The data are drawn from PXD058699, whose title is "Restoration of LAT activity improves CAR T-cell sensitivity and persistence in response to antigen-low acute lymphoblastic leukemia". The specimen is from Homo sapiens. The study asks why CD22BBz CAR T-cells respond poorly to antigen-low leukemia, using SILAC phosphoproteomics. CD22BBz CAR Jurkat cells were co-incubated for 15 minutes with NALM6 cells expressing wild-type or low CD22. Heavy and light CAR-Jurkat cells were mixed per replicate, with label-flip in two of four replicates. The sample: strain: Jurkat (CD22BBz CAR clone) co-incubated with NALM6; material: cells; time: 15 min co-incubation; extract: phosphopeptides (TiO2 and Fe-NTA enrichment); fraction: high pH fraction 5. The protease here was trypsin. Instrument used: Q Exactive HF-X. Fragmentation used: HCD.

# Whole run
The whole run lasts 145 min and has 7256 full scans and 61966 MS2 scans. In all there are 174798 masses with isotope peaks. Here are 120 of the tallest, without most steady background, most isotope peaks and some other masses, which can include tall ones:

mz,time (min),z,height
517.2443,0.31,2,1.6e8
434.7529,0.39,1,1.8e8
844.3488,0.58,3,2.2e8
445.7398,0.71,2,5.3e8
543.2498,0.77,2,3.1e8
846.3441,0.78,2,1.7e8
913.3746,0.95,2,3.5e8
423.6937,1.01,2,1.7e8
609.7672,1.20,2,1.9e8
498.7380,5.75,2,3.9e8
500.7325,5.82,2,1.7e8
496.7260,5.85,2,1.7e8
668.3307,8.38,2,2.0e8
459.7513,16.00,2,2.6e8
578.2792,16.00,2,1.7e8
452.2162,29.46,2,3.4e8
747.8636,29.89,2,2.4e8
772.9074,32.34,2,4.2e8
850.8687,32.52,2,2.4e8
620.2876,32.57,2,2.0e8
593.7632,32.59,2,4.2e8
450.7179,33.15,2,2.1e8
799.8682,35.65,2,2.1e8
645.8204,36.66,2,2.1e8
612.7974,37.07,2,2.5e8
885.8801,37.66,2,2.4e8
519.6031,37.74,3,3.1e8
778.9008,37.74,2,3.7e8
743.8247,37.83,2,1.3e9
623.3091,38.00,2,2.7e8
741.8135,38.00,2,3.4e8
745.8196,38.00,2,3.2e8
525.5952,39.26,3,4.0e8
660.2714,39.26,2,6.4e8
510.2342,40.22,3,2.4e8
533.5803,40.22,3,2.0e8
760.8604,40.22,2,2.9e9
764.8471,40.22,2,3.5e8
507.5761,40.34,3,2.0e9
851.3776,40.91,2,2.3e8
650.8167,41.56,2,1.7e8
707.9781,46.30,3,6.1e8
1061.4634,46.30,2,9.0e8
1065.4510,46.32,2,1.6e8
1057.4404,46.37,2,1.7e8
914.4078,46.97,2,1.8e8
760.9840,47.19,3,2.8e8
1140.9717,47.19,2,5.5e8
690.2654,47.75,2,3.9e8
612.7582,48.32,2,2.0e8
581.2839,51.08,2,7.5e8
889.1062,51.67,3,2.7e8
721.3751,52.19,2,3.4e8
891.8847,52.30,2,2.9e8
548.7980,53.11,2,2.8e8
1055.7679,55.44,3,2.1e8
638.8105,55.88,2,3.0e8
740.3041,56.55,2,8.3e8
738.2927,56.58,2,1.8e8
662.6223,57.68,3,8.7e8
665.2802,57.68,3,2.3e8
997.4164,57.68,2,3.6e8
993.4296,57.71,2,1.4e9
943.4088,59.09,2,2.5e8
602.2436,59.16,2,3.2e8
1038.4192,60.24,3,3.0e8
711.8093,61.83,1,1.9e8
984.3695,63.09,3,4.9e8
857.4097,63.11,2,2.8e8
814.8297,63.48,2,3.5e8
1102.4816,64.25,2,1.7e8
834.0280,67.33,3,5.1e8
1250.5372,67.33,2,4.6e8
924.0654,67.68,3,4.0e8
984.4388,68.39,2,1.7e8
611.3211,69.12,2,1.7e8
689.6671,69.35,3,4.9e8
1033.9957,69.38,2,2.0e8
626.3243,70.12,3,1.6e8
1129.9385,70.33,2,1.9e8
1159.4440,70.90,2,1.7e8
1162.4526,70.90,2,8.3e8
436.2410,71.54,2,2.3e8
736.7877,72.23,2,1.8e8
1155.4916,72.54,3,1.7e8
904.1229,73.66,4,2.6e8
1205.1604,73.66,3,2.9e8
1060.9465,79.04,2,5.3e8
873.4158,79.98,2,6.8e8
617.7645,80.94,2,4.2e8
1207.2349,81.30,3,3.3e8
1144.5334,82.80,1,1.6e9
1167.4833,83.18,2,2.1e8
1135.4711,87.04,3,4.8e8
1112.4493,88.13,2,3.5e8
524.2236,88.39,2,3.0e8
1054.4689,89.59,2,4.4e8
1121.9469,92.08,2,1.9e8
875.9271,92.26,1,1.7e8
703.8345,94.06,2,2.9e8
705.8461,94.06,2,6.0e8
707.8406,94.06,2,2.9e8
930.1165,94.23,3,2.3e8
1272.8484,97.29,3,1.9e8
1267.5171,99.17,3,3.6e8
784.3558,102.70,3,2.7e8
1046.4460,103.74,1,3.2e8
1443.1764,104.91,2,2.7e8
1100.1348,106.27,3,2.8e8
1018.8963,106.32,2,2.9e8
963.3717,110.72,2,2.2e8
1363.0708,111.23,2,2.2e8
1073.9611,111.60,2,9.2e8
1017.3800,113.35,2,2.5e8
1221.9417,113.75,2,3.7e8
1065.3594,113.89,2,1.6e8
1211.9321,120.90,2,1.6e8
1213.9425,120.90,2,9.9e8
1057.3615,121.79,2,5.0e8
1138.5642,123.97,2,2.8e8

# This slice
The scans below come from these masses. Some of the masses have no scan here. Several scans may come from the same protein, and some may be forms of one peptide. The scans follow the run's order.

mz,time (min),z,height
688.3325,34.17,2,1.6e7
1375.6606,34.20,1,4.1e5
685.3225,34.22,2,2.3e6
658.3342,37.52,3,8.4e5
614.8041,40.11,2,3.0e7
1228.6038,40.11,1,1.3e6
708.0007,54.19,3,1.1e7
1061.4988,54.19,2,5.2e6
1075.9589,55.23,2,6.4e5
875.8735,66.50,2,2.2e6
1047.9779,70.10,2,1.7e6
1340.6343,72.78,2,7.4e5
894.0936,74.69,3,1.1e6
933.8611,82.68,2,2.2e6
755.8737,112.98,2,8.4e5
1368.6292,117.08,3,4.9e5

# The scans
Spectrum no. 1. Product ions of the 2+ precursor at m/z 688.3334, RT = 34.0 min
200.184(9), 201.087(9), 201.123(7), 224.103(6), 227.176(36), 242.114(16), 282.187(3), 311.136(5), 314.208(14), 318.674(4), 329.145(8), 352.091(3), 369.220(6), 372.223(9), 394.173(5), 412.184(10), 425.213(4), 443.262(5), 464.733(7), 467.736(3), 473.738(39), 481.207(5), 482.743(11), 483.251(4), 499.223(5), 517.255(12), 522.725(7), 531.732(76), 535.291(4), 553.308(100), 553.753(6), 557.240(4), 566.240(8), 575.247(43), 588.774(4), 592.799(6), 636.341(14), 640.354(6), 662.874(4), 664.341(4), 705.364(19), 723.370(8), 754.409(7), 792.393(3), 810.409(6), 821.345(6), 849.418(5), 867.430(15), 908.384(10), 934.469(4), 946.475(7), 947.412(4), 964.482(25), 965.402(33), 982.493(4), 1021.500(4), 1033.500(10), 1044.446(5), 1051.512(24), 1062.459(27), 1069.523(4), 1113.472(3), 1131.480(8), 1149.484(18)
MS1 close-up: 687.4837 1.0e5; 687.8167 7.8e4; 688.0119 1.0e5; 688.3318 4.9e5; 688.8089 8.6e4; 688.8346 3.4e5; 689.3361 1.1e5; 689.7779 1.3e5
Peptide call: IISPGSST(ph)PSSTR(+6) (confidence 0.95)
From: Regulation of nuclear pre-mRNA domain-containing protein 2 (RPRD2, Q5VT52)
Fragment assignments: 282.187 is y2+, 369.220 is y3+, 553.308 is y5+, 821.345 is y7+, 908.384 is y8+, 965.402 is y9+, 1062.459 is y10+, 531.732 is y10++, 1149.484 is y11+, 575.247 is y11++, 227.176 is b2+, 314.208 is b3+, 535.291 is y5-H2O+, 636.341 is y6-H3PO4+, 318.674 is y6-H3PO4++, 723.370 is y7-H3PO4+, 810.409 is y8-H3PO4+, 867.430 is y9-H3PO4+, 964.482 is y10-H3PO4+, 1044.446 is y10-H2O+, 482.743 is y10-H3PO4++, 522.725 is y10-H2O++, 1051.512 is y11-H3PO4+, 1131.480 is y11-H2O+, 566.240 is y11-H2O++, 201.123 is IS internal, 224.103 is SPG-H2O internal, 242.114 is SPG internal, 329.145 is SPGS internal

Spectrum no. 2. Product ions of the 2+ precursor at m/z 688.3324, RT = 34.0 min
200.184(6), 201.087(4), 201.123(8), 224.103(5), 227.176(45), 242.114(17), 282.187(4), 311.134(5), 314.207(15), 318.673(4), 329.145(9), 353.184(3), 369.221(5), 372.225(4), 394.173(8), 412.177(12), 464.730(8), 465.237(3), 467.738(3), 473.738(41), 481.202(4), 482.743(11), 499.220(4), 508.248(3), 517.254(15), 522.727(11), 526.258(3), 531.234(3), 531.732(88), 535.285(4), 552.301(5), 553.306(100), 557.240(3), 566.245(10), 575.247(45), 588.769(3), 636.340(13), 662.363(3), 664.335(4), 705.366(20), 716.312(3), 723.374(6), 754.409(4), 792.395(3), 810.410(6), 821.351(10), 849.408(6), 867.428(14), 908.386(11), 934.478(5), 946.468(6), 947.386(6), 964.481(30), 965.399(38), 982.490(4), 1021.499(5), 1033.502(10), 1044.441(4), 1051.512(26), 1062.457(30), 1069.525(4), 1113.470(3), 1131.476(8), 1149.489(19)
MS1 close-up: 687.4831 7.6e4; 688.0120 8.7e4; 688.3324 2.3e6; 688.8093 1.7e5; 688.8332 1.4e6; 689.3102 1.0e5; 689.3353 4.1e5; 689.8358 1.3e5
Same precursor as scan 1 and at about the same time. The peaks in common include scan 1's y5+, y7+, y8+, y9+, y10+, y10++, y11+ and y11++.
Peptide call: IISPGSST(ph)PSSTR(+6) (confidence 0.98)
From: Regulation of nuclear pre-mRNA domain-containing protein 2 (RPRD2, Q5VT52)
Fragment assignments: 282.187 is y2+, 369.221 is y3+, 553.306 is y5+, 821.351 is y7+, 908.386 is y8+, 965.399 is y9+, 1062.457 is y10+, 531.732 is y10++, 1149.489 is y11+, 575.247 is y11++, 227.176 is b2+, 314.207 is b3+, 636.340 is y6-H3PO4+, 716.312 is y6-H2O+, 318.673 is y6-H3PO4++, 723.374 is y7-H3PO4+, 810.410 is y8-H3PO4+, 867.428 is y9-H3PO4+, 947.386 is y9-H2O+, 964.481 is y10-H3PO4+, 1044.441 is y10-H2O+, 482.743 is y10-H3PO4++, 522.727 is y10-H2O++, 1051.512 is y11-H3PO4+, 1131.476 is y11-H2O+, 526.258 is y11-H3PO4++, 566.245 is y11-H2O++, 201.123 is IS internal, 224.103 is SPG-H2O internal, 242.114 is SPG internal, 329.145 is SPGS internal

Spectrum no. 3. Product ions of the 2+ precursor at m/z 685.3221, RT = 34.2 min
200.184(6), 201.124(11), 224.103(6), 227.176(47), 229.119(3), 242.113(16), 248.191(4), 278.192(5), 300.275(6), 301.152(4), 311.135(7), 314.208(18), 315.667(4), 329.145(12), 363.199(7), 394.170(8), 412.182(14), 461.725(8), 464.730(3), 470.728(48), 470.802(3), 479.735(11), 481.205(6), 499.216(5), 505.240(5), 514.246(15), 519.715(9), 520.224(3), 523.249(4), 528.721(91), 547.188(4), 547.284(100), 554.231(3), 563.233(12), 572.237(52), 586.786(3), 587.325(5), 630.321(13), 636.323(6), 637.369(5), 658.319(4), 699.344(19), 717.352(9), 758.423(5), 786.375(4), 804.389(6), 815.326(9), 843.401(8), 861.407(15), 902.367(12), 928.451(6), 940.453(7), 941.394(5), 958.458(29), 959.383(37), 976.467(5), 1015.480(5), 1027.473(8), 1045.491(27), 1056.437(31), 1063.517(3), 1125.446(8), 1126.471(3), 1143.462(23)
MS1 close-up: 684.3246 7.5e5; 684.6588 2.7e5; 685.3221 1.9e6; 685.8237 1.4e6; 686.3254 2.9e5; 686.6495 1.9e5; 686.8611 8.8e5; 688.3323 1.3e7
Compared with scan 2, the neutral mass is about 6.02 Da lighter. Recurring here: scan 2's b2+ and b3+. Moved by the same mass: that scan's y3+ to 363.199, y5+ to 547.284, y7+ to 815.326, y8+ to 902.367, y9+ to 959.383.
Peptide call: IISPGSST(ph)PSSTR (confidence 0.95)
From: Regulation of nuclear pre-mRNA domain-containing protein 2 (RPRD2, Q5VT52)
Fragment assignments: 363.199 is y3+, 547.284 is y5+, 815.326 is y7+, 902.367 is y8+, 959.383 is y9+, 1056.437 is y10+, 528.721 is y10++, 1143.462 is y11+, 572.237 is y11++, 227.176 is b2+, 314.208 is b3+, 630.321 is y6-H3PO4+, 315.667 is y6-H3PO4++, 717.352 is y7-H3PO4+, 804.389 is y8-H3PO4+, 861.407 is y9-H3PO4+, 958.458 is y10-H3PO4+, 479.735 is y10-H3PO4++, 519.715 is y10-H2O++, 1045.491 is y11-H3PO4+, 523.249 is y11-H3PO4++, 563.233 is y11-H2O++, 201.124 is IS internal, 224.103 is SPG-H2O internal, 242.113 is SPG internal, 329.145 is SPGS internal

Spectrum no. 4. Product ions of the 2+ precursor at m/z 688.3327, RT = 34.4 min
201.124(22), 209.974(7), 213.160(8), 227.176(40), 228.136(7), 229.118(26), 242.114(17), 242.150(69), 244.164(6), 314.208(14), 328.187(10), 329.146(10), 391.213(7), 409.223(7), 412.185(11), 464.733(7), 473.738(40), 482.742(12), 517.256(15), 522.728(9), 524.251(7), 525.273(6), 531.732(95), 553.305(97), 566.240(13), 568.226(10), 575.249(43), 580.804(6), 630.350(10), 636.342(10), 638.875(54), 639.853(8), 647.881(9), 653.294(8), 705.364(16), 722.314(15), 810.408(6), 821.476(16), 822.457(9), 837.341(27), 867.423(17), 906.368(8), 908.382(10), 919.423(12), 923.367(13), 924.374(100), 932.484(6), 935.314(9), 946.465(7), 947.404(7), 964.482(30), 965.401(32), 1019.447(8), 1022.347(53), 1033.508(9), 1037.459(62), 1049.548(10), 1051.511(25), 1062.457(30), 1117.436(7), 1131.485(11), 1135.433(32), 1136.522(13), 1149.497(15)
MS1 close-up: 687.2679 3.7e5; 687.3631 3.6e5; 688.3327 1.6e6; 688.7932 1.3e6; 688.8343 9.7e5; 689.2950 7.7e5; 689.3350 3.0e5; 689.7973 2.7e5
The same precursor as scan 2 and at about the same time. Recurring here: that scan's b3+, y5+, y8+, y9+, y10+, y10++, y11+ and y11++.
Peptide call: IISPGSST(ph)PSSTR(+6) (confidence 0.80); alternatively IISPGSS(ph)TPSSTR(+6) (confidence 0.10); alternatively IISPGS(ph)STPSSTR(+6) (confidence 0.10)
Positional isomers that this scan does not fully resolve.
From: Regulation of nuclear pre-mRNA domain-containing protein 2 (RPRD2, Q5VT52)
Fragment assignments for the leading candidate: 553.305 is y5+, 908.382 is y8+, 965.401 is y9+, 1062.457 is y10+, 531.732 is y10++, 1149.497 is y11+, 575.249 is y11++, 227.176 is b2+, 314.208 is b3+, 636.342 is y6-H3PO4+, 810.408 is y8-H3PO4+, 867.423 is y9-H3PO4+, 964.482 is y10-H3PO4+, 482.742 is y10-H3PO4++, 522.728 is y10-H2O++, 1051.511 is y11-H3PO4+, 1131.485 is y11-H2O+, 566.240 is y11-H2O++, 242.114 is SPG internal, 329.146 is SPGS internal

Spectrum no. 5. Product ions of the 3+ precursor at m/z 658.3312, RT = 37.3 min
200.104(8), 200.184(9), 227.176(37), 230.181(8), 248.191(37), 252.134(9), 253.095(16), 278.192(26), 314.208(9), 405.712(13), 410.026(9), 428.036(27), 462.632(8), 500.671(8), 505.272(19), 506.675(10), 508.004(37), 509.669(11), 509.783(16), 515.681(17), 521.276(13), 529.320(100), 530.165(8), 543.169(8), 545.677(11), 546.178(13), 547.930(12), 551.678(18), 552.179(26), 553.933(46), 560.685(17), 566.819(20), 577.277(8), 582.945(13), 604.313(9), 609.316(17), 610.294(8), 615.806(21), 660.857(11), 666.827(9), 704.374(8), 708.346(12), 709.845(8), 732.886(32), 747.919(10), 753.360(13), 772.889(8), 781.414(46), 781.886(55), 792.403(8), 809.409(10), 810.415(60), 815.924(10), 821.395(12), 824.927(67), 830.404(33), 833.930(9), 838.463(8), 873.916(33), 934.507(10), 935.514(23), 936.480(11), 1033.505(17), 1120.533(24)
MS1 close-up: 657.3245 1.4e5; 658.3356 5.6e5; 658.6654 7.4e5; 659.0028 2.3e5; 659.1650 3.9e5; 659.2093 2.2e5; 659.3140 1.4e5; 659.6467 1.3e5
Relative to scan 1, this peptide measures about 597.32 Da heavier. The peaks in common include that scan's b2+ and b3+. Moved by the same mass, divided by the ion's charge: that scan's y10++ to 830.404 (y16++ here), y11++ to 873.916 (y17++ here).
Peptide call: IISPGSSTPSSTR(+6)S(ph)PPPGR(+6) (confidence 0.65); alternatively IISPGSSTPS(ph)STR(+6)SPPPGR(+6) (confidence 0.10); alternatively IISPGSSTPSS(ph)TR(+6)SPPPGR(+6) (confidence 0.10); alternatively IISPGSSTPSST(ph)R(+6)SPPPGR(+6) (confidence 0.05)
Positional isomers that this scan does not fully resolve.
From: Regulation of nuclear pre-mRNA domain-containing protein 2 (RPRD2, Q5VT52)
Fragment assignments for the leading candidate: 529.320 is y5+, 615.806 is y11++, 709.845 is y13++, 753.360 is y14++, 830.404 is y16++, 553.933 is y16+++, 873.916 is y17++, 582.945 is y17+++, 227.176 is b2+, 314.208 is b3+, 566.819 is y11-H3PO4++, 660.857 is y13-H3PO4++, 704.374 is y14-H3PO4++, 732.886 is y15-H3PO4++, 781.414 is y16-H3PO4++, 821.395 is y16-H2O++, 824.927 is y17-H3PO4++, 252.134 is PPG internal

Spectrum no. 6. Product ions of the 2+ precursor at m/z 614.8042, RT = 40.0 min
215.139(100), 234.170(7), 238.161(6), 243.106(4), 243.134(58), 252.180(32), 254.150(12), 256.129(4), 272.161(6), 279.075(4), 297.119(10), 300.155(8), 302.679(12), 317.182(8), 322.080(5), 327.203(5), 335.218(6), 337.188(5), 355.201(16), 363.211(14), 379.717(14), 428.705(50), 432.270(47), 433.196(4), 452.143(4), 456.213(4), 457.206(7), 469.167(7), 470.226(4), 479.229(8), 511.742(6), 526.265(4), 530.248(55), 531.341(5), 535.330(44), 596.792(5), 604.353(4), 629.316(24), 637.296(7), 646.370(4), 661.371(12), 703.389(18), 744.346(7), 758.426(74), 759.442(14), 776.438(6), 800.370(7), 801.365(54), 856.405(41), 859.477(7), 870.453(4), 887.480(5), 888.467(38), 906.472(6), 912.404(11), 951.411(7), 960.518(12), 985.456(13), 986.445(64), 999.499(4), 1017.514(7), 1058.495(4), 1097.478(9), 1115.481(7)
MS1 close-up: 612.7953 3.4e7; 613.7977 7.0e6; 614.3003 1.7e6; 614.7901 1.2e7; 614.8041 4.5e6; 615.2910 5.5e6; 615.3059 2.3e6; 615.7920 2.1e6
Peptide call: VATTPGS(ph)PSLGR(+6) (confidence 0.99)
From: Tensin-1 (TNS1, Q9HBL0)
Fragment assignments: 238.161 is y2+, 535.330 is y5+, 856.405 is y8+, 428.705 is y8++, 479.229 is y9++, 1058.495 is y10+, 272.161 is b3+, 604.353 is y6-H3PO4+, 302.679 is y6-H3PO4++, 661.371 is y7-H3PO4+, 758.426 is y8-H3PO4+, 379.717 is y8-H3PO4++, 859.477 is y9-H3PO4+, 470.226 is y9-H2O++, 960.518 is y10-H3PO4+, 254.150 is b3-H2O+, 355.201 is b4-H2O+, 256.129 is TPG internal, 300.155 is TTP internal, 322.080 is PGS(ph) internal

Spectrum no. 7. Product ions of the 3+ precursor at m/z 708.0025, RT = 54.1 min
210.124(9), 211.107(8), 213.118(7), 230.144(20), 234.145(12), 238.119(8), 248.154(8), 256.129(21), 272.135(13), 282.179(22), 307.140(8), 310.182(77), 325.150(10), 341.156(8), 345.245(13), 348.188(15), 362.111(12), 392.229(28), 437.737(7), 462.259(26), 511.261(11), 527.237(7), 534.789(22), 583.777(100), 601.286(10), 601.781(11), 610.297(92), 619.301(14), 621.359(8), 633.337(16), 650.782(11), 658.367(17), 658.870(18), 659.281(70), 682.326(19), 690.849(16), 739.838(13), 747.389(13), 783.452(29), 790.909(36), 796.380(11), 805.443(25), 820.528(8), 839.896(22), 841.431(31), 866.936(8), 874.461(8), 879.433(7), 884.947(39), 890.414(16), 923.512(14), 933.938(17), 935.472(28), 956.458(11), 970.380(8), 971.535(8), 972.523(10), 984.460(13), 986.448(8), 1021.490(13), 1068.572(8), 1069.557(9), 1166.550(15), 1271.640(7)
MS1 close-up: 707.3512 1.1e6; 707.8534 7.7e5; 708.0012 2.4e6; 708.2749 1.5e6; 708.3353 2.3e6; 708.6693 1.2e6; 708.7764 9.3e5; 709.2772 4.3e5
Peptide call: GPTSTSIDNIDGT(ph)PVR(+6)DER(+6) (confidence 0.99)
From: Regulation of nuclear pre-mRNA domain-containing protein 2 (RPRD2, Q5VT52)
Fragment assignments: 310.182 is y2+, 783.452 is y6+, 392.229 is y6++, 1021.490 is y8+, 682.326 is y11++, 739.838 is y12++, 796.380 is y13++, 839.896 is y14++, 890.414 is y15++, 933.938 is y16++, 984.460 is y17++, 256.129 is b3+, 923.512 is y8-H3PO4+, 462.259 is y8-H3PO4++, 633.337 is y11-H3PO4++, 690.849 is y12-H3PO4++, 747.389 is y13-H3PO4++, 790.909 is y14-H3PO4++, 841.431 is y15-H3PO4++, 884.947 is y16-H3PO4++, 935.472 is y17-H3PO4++, 238.119 is b3-H2O+, 325.150 is b4-H2O+

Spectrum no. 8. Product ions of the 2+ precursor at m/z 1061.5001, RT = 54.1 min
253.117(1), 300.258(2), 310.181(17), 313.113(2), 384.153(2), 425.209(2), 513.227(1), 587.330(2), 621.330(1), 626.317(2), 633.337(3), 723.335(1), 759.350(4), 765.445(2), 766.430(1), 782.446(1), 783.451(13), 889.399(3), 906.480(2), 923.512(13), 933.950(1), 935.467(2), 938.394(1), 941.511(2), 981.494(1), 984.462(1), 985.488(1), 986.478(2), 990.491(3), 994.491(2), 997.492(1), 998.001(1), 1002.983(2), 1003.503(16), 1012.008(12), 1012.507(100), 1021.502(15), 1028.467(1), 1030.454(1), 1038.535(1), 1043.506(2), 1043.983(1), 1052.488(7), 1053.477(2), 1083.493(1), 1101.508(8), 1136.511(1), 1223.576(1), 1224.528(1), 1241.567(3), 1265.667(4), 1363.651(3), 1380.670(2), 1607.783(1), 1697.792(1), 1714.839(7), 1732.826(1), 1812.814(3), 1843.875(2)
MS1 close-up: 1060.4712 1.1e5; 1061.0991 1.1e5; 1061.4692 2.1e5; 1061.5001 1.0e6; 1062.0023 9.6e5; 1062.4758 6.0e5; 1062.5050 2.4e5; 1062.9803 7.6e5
Same neutral mass as scan 7, at another charge and at about the same time. Shared peaks include scan 7's y2+, y6+, y8+, y16++ and y17++.
Peptide call: GPTSTSIDNIDGT(ph)PVR(+6)DER(+6) (confidence 0.99)
From: Regulation of nuclear pre-mRNA domain-containing protein 2 (RPRD2, Q5VT52)
Fragment assignments: 310.181 is y2+, 425.209 is y3+, 587.330 is y4+, 783.451 is y6+, 1021.502 is y8+, 1136.511 is y9+, 1363.651 is y11+, 933.950 is y16++, 984.462 is y17++, 759.350 is b8+, 986.478 is b10+, 1101.508 is b11+, 1697.792 is b16+, 1812.814 is b17+, 765.445 is y6-H2O+, 766.430 is y6-NH3+, 923.512 is y8-H3PO4+, 1038.535 is y9-H3PO4+, 1265.667 is y11-H3PO4+, 633.337 is y11-H3PO4++, 935.467 is y17-H3PO4++, 513.227 is b6-H2O+, 626.317 is b7-H2O+, 1083.493 is b11-H2O+, 1241.567 is b13-H3PO4+, 1714.839 is b17-H3PO4+, 1843.875 is b18-H3PO4+, 1012.507 is parent-H3PO4++, 1052.488 is parent-H2O++

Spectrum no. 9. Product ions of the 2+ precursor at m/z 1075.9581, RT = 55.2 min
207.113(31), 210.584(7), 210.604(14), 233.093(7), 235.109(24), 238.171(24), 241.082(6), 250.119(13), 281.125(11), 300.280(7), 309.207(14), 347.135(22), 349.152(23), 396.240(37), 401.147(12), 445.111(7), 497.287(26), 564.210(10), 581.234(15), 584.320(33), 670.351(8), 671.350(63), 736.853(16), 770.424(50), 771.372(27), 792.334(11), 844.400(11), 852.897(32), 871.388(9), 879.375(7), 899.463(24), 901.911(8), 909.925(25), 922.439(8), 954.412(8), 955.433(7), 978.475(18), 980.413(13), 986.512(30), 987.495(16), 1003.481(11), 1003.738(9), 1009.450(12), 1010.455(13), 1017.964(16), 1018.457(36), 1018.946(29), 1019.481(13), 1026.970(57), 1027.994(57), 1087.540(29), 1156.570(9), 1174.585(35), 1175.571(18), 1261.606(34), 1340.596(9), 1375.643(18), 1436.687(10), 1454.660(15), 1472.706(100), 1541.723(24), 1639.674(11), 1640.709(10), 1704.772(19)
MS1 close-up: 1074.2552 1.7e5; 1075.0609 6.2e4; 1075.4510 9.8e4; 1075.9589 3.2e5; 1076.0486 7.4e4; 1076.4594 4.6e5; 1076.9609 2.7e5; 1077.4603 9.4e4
Peptide call: SFNYS(ph)PNSSTSEVSSTSASK(+4) (confidence 0.99)
From: Regulation of nuclear pre-mRNA domain-containing protein 2 (RPRD2, Q5VT52)
Fragment assignments: 238.171 is y2+, 309.207 is y3+, 396.240 is y4+, 497.287 is y5+, 584.320 is y6+, 671.350 is y7+, 770.424 is y8+, 899.463 is y9+, 1087.540 is y11+, 1174.585 is y12+, 1261.606 is y13+, 1375.643 is y14+, 1472.706 is y15+, 736.853 is y15++, 235.109 is b2+, 349.152 is b3+, 1156.570 is y12-H2O+, 1541.723 is y16-H3PO4+, 771.372 is y16-H3PO4++, 1704.772 is y17-H3PO4+, 852.897 is y17-H3PO4++, 909.925 is y18-H3PO4++, 581.234 is b5-H3PO4+, 792.334 is b7-H3PO4+, 879.375 is b8-H3PO4+, 207.113 is a2+, 1026.970 is parent-H3PO4++, 445.111 is NYS(ph) internal

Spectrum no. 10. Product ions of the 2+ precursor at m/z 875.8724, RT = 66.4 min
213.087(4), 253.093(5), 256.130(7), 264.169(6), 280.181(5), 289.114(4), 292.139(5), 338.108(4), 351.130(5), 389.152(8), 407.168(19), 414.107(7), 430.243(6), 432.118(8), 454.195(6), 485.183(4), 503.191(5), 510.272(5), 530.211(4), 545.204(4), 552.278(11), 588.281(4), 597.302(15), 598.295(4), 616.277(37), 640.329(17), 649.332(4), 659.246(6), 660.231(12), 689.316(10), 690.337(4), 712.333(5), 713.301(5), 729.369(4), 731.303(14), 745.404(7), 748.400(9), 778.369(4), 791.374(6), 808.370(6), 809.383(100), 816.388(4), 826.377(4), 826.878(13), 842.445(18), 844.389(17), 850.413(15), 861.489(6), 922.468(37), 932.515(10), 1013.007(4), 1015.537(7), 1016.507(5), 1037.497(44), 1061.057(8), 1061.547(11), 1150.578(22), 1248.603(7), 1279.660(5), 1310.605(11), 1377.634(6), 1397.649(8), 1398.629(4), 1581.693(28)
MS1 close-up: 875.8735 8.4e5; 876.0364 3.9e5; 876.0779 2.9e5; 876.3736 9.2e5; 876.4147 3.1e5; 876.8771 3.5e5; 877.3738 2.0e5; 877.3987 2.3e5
Peptide call: VS(ph)SSC(cam)LDLPDSTEEK(+4) (confidence 0.60); alternatively VSS(ph)SC(cam)LDLPDSTEEK(+4) (confidence 0.35)
Positional isomers that this scan does not fully resolve.
From: Regulation of nuclear pre-mRNA domain-containing protein 2 (RPRD2, Q5VT52)
Fragment assignments for the leading candidate: 280.181 is y2+, 510.272 is y4+, 597.302 is y5+, 712.333 is y6+, 809.383 is y7+, 922.468 is y8+, 1037.497 is y9+, 1150.578 is y10+, 1310.605 is y11+, 1397.649 is y12+, 791.374 is y7-H2O+, 256.130 is b3-H3PO4+, 503.191 is b5-H3PO4+, 616.277 is b6-H3PO4+, 731.303 is b7-H3PO4+, 844.389 is b8-H3PO4+, 826.878 is parent-H3PO4++, 213.087 is PD internal, 389.152 is C(cam)LD internal, 530.211 is PDSTE internal

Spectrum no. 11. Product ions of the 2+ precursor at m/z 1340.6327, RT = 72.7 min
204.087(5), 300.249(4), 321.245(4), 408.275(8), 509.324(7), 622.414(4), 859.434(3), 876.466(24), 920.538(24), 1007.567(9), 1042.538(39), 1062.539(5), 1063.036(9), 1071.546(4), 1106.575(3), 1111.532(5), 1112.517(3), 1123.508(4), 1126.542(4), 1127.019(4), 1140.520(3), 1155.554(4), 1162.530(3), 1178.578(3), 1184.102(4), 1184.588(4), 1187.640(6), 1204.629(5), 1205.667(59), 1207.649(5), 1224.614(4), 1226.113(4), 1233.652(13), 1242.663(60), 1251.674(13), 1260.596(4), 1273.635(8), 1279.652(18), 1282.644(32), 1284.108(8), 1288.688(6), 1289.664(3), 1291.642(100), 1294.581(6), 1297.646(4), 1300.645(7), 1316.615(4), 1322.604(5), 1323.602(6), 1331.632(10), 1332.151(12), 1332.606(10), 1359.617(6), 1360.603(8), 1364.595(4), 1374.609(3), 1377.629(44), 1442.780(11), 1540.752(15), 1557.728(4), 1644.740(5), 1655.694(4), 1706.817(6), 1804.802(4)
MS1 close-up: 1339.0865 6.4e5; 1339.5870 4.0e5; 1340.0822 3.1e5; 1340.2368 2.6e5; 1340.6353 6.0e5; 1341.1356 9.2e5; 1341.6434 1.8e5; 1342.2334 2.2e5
Peptide call: NTGVSPASR(+6)PS(ph)PGT(ph)PTSPSNLTSGLK(+4) (confidence 0.90)
From: Regulation of nuclear pre-mRNA domain-containing protein 2 (RPRD2, Q5VT52)
Fragment assignments: 321.245 is y3+, 408.275 is y4+, 509.324 is y5+, 622.414 is y6+, 920.538 is y9+, 1007.567 is y10+, 1205.667 is y12+, 1540.752 is y15+, 1804.802 is y17+, 1111.532 is y21++, 876.466 is b9+, 1140.520 is b11+, 1294.581 is b13+, 1442.780 is y15-H3PO4+, 1706.817 is y17-H3PO4+, 1062.539 is y21-H3PO4++, 1184.102 is y24-H3PO4++, 859.434 is b9-NH3+, 1042.538 is b11-H3PO4+, 1377.629 is b14-H3PO4+, 1655.694 is b16-H2O+, 1112.517 is a11+, 1291.642 is parent-H3PO4++, 1331.632 is parent-H2O++, 1063.036 is y21-H3PO4++ iso1

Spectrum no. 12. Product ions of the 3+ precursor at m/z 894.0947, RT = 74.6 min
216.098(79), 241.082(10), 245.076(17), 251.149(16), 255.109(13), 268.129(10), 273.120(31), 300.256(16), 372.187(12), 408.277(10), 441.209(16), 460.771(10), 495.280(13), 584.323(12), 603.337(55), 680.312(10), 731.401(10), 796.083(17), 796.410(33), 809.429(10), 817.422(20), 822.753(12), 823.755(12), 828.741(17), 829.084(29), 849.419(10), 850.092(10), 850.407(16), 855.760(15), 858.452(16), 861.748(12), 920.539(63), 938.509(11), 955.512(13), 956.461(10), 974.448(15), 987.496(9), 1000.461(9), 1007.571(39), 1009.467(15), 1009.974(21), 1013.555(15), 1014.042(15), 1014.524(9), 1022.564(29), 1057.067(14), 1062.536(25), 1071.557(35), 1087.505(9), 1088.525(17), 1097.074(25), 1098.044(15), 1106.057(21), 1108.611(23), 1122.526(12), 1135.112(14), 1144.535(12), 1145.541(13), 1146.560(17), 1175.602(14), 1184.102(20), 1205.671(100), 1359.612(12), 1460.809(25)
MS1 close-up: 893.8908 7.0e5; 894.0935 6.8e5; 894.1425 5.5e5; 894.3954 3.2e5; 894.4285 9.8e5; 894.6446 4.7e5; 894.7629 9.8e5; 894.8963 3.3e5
Same neutral mass as scan 11, at another charge, but 2 min later. A modification may sit on another residue here, which would move the fragments between the two sites. Recurring here: scan 11's y4+, y9+, y10+ and y12+.
Peptide call: NTGVS(ph)PASR(+6)PS(ph)PGTPTSPSNLTSGLK(+4) (confidence 0.95)
From: Regulation of nuclear pre-mRNA domain-containing protein 2 (RPRD2, Q5VT52)
Fragment assignments: 408.277 is y4+, 920.539 is y9+, 460.771 is y9++, 1007.571 is y10+, 1108.611 is y11+, 1205.671 is y12+, 603.337 is y12++, 1460.809 is y15+, 987.496 is y19++, 1071.557 is y21++, 216.098 is b2+, 273.120 is b3+, 372.187 is b4+, 495.280 is y10-H2O++, 938.509 is y19-H3PO4++, 1014.524 is y20-NH3++, 1022.564 is y21-H3PO4++, 1062.536 is y21-H2O++, 1106.057 is y22-H3PO4++, 1184.102 is y24-H3PO4++, 255.109 is b3-H2O+, 441.209 is b5-H3PO4+, 858.452 is b9-H3PO4+, 955.512 is b10-H3PO4+

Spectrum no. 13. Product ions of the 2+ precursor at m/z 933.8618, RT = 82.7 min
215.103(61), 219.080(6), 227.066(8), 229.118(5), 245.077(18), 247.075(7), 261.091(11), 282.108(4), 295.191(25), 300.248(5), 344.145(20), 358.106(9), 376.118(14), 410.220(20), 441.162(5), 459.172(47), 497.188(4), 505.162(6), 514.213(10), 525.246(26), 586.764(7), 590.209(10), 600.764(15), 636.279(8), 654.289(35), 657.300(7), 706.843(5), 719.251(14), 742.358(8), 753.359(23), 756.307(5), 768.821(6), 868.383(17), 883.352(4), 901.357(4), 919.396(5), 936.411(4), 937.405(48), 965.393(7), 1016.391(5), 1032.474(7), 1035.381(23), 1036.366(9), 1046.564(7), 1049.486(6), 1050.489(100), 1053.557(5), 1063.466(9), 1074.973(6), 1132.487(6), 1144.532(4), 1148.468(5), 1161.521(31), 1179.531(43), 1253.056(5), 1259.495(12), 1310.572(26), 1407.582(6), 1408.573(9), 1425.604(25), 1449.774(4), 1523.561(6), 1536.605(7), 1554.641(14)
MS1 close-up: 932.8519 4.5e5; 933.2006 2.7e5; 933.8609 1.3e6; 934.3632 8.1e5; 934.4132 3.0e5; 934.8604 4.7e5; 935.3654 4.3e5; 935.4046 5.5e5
Peptide call: DVEDMELS(ph)DVEDDGSK(+4) (confidence 0.99)
From: Regulation of nuclear pre-mRNA domain-containing protein 2 (RPRD2, Q5VT52)
Fragment assignments: 295.191 is y3+, 410.220 is y4+, 525.246 is y5+, 654.289 is y6+, 753.359 is y7+, 868.383 is y8+, 1035.381 is y9+, 1148.468 is y10+, 1523.561 is y13+, 215.103 is b2+, 344.145 is b3+, 459.172 is b4+, 590.209 is b5+, 719.251 is b6+, 636.279 is y6-H2O+, 937.405 is y9-H3PO4+, 1050.489 is y10-H3PO4+, 1179.531 is y11-H3PO4+, 1259.495 is y11-H2O+, 1310.572 is y12-H3PO4+, 1425.604 is y13-H3PO4+, 1554.641 is y14-H3PO4+, 441.162 is b4-H2O+, 901.357 is b8-H3PO4+, 1016.391 is b9-H3PO4+, 219.080 is DM-CO internal, 227.066 is ED-H2O internal, 229.118 is VE internal, 245.077 is ED internal, 247.075 is DM internal, 261.091 is ME internal, 358.106 is EDM-H2O internal, 376.118 is EDM internal, 505.162 is EDME internal

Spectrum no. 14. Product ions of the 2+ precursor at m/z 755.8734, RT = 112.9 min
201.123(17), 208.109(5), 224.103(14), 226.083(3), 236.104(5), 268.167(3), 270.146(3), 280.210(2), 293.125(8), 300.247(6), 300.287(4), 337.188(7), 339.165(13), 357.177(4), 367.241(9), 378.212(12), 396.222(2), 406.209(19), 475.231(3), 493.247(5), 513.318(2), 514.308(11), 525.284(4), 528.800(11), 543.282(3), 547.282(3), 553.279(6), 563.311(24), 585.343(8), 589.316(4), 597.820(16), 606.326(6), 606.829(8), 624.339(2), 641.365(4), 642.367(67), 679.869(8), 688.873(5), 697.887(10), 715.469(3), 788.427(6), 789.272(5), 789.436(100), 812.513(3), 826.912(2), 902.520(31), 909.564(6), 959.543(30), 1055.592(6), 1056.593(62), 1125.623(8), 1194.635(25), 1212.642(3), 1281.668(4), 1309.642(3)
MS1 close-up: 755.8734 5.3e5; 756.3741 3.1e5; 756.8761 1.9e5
Peptide call: LSSS(ph)PGLFGAFSVR(+6) (confidence 0.98)
From: Regulation of nuclear pre-mRNA domain-containing protein 2 (RPRD2, Q5VT52)
Fragment assignments: 280.210 is y2+, 367.241 is y3+, 514.308 is y4+, 585.343 is y5+, 642.367 is y6+, 789.436 is y7+, 902.520 is y8+, 959.543 is y9+, 1056.593 is y10+, 528.800 is y10++, 201.123 is b2+, 1125.623 is y11-H3PO4+, 563.311 is y11-H3PO4++, 1212.642 is y12-H3PO4+, 606.829 is y12-H3PO4++, 270.146 is b3-H2O+, 357.177 is b4-H3PO4+, 624.339 is b7-H3PO4+, 268.167 is PGL internal

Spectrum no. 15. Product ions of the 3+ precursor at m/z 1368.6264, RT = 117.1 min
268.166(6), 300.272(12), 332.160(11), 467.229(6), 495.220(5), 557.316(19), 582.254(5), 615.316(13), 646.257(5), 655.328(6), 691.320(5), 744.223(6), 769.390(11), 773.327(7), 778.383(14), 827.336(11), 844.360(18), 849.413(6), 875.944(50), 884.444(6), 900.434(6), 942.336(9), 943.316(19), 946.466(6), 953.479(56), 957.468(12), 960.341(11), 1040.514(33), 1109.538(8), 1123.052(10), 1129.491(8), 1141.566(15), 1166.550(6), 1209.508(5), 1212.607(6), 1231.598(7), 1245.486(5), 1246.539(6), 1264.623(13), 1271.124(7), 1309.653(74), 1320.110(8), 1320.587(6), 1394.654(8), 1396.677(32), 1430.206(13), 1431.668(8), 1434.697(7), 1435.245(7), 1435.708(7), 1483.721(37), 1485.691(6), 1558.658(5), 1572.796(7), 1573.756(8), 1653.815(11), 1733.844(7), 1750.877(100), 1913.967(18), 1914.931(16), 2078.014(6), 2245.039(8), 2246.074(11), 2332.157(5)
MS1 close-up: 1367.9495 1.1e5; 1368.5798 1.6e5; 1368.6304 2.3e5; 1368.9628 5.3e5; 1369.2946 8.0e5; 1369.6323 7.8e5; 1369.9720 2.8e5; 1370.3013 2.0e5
Peptide call: QSSASGY(ph)QAPSTPSFPVSPAYYPGLSSPATSPSPDSAAFR(+6) (confidence 0.65); alternatively QSS(ph)ASGYQAPSTPSFPVSPAYYPGLSSPATSPSPDSAAFR(+6) (confidence 0.10); alternatively QSSAS(ph)GYQAPSTPSFPVSPAYYPGLSSPATSPSPDSAAFR(+6) (confidence 0.10); alternatively QS(ph)SASGYQAPSTPSFPVSPAYYPGLSSPATSPSPDSAAFR(+6) (confidence 0.05)
Positional isomers that this scan does not fully resolve.
From: Tensin-1 (TNS1, Q9HBL0)
Fragment assignments for the leading candidate: 557.316 is y5+, 769.390 is y7+, 953.479 is y9+, 1040.514 is y10+, 1141.566 is y11+, 1212.607 is y12+, 1309.653 is y13+, 655.328 is y13++, 1396.677 is y14+, 1483.721 is y15+, 1653.815 is y17+, 1750.877 is y18+, 875.944 is y18++, 1913.967 is y19+, 957.468 is y19++, 1123.052 is y22++, 2332.157 is y23+, 1166.550 is y23++, 1264.623 is y25++, 1430.206 is y28++, 1572.796 is y31++, 960.341 is b9+, 1245.486 is b12+, 1733.844 is y18-NH3+, 744.223 is b7-NH3+, 942.336 is b9-H2O+, 943.316 is b9-NH3+, 268.166 is PGL internal, 332.160 is PSF internal, 615.316 is PSFPVS internal

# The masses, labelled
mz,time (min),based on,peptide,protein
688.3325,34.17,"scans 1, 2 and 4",IISPGSST(ph)PSSTR(+6),RPRD2
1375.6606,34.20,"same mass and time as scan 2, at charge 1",IISPGSST(ph)PSSTR(+6),RPRD2
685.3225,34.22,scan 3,IISPGSST(ph)PSSTR,RPRD2
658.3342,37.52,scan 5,IISPGSSTPSSTR(+6)S(ph)PPPGR(+6) (site uncertain),RPRD2
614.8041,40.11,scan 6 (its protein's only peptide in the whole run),VATTPGS(ph)PSLGR(+6),TNS1 (rests on one peptide)
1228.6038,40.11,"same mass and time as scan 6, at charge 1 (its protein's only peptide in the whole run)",VATTPGS(ph)PSLGR(+6),TNS1 (rests on one peptide)
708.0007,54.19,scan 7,GPTSTSIDNIDGT(ph)PVR(+6)DER(+6),RPRD2
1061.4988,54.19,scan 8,GPTSTSIDNIDGT(ph)PVR(+6)DER(+6),RPRD2
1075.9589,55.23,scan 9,SFNYS(ph)PNSSTSEVSSTSASK(+4),RPRD2
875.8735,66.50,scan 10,VS(ph)SSC(cam)LDLPDSTEEK(+4) (site uncertain),RPRD2
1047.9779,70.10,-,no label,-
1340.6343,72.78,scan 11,NTGVSPASR(+6)PS(ph)PGT(ph)PTSPSNLTSGLK(+4),RPRD2
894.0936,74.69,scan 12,NTGVS(ph)PASR(+6)PS(ph)PGTPTSPSNLTSGLK(+4),RPRD2
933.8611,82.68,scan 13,DVEDMELS(ph)DVEDDGSK(+4),RPRD2
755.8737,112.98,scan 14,LSSS(ph)PGLFGAFSVR(+6),RPRD2
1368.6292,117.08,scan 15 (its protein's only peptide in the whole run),QSSASGY(ph)QAPSTPSFPVSPAYYPGLSSPATSPSPDSAAFR(+6) (site uncertain),TNS1 (rests on one peptide)

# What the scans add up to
- Scans 1, 2, 3, 4, 5, 7, 8, 9, 10, 11, 12, 13 and 14: 8 peptides of Regulation of nuclear pre-mRNA domain-containing protein 2 (RPRD2, Q5VT52). These scans cover residues 367-382, 469-494, 589-608, 711-729, 756-774, 906-919 and 1067-1081 of its 1461 residues.
- Scans 6 and 15: 2 peptides of Tensin-1 (TNS1, Q9HBL0). These scans cover residues 1367-1378 and 1443-1482 of its 1839 residues.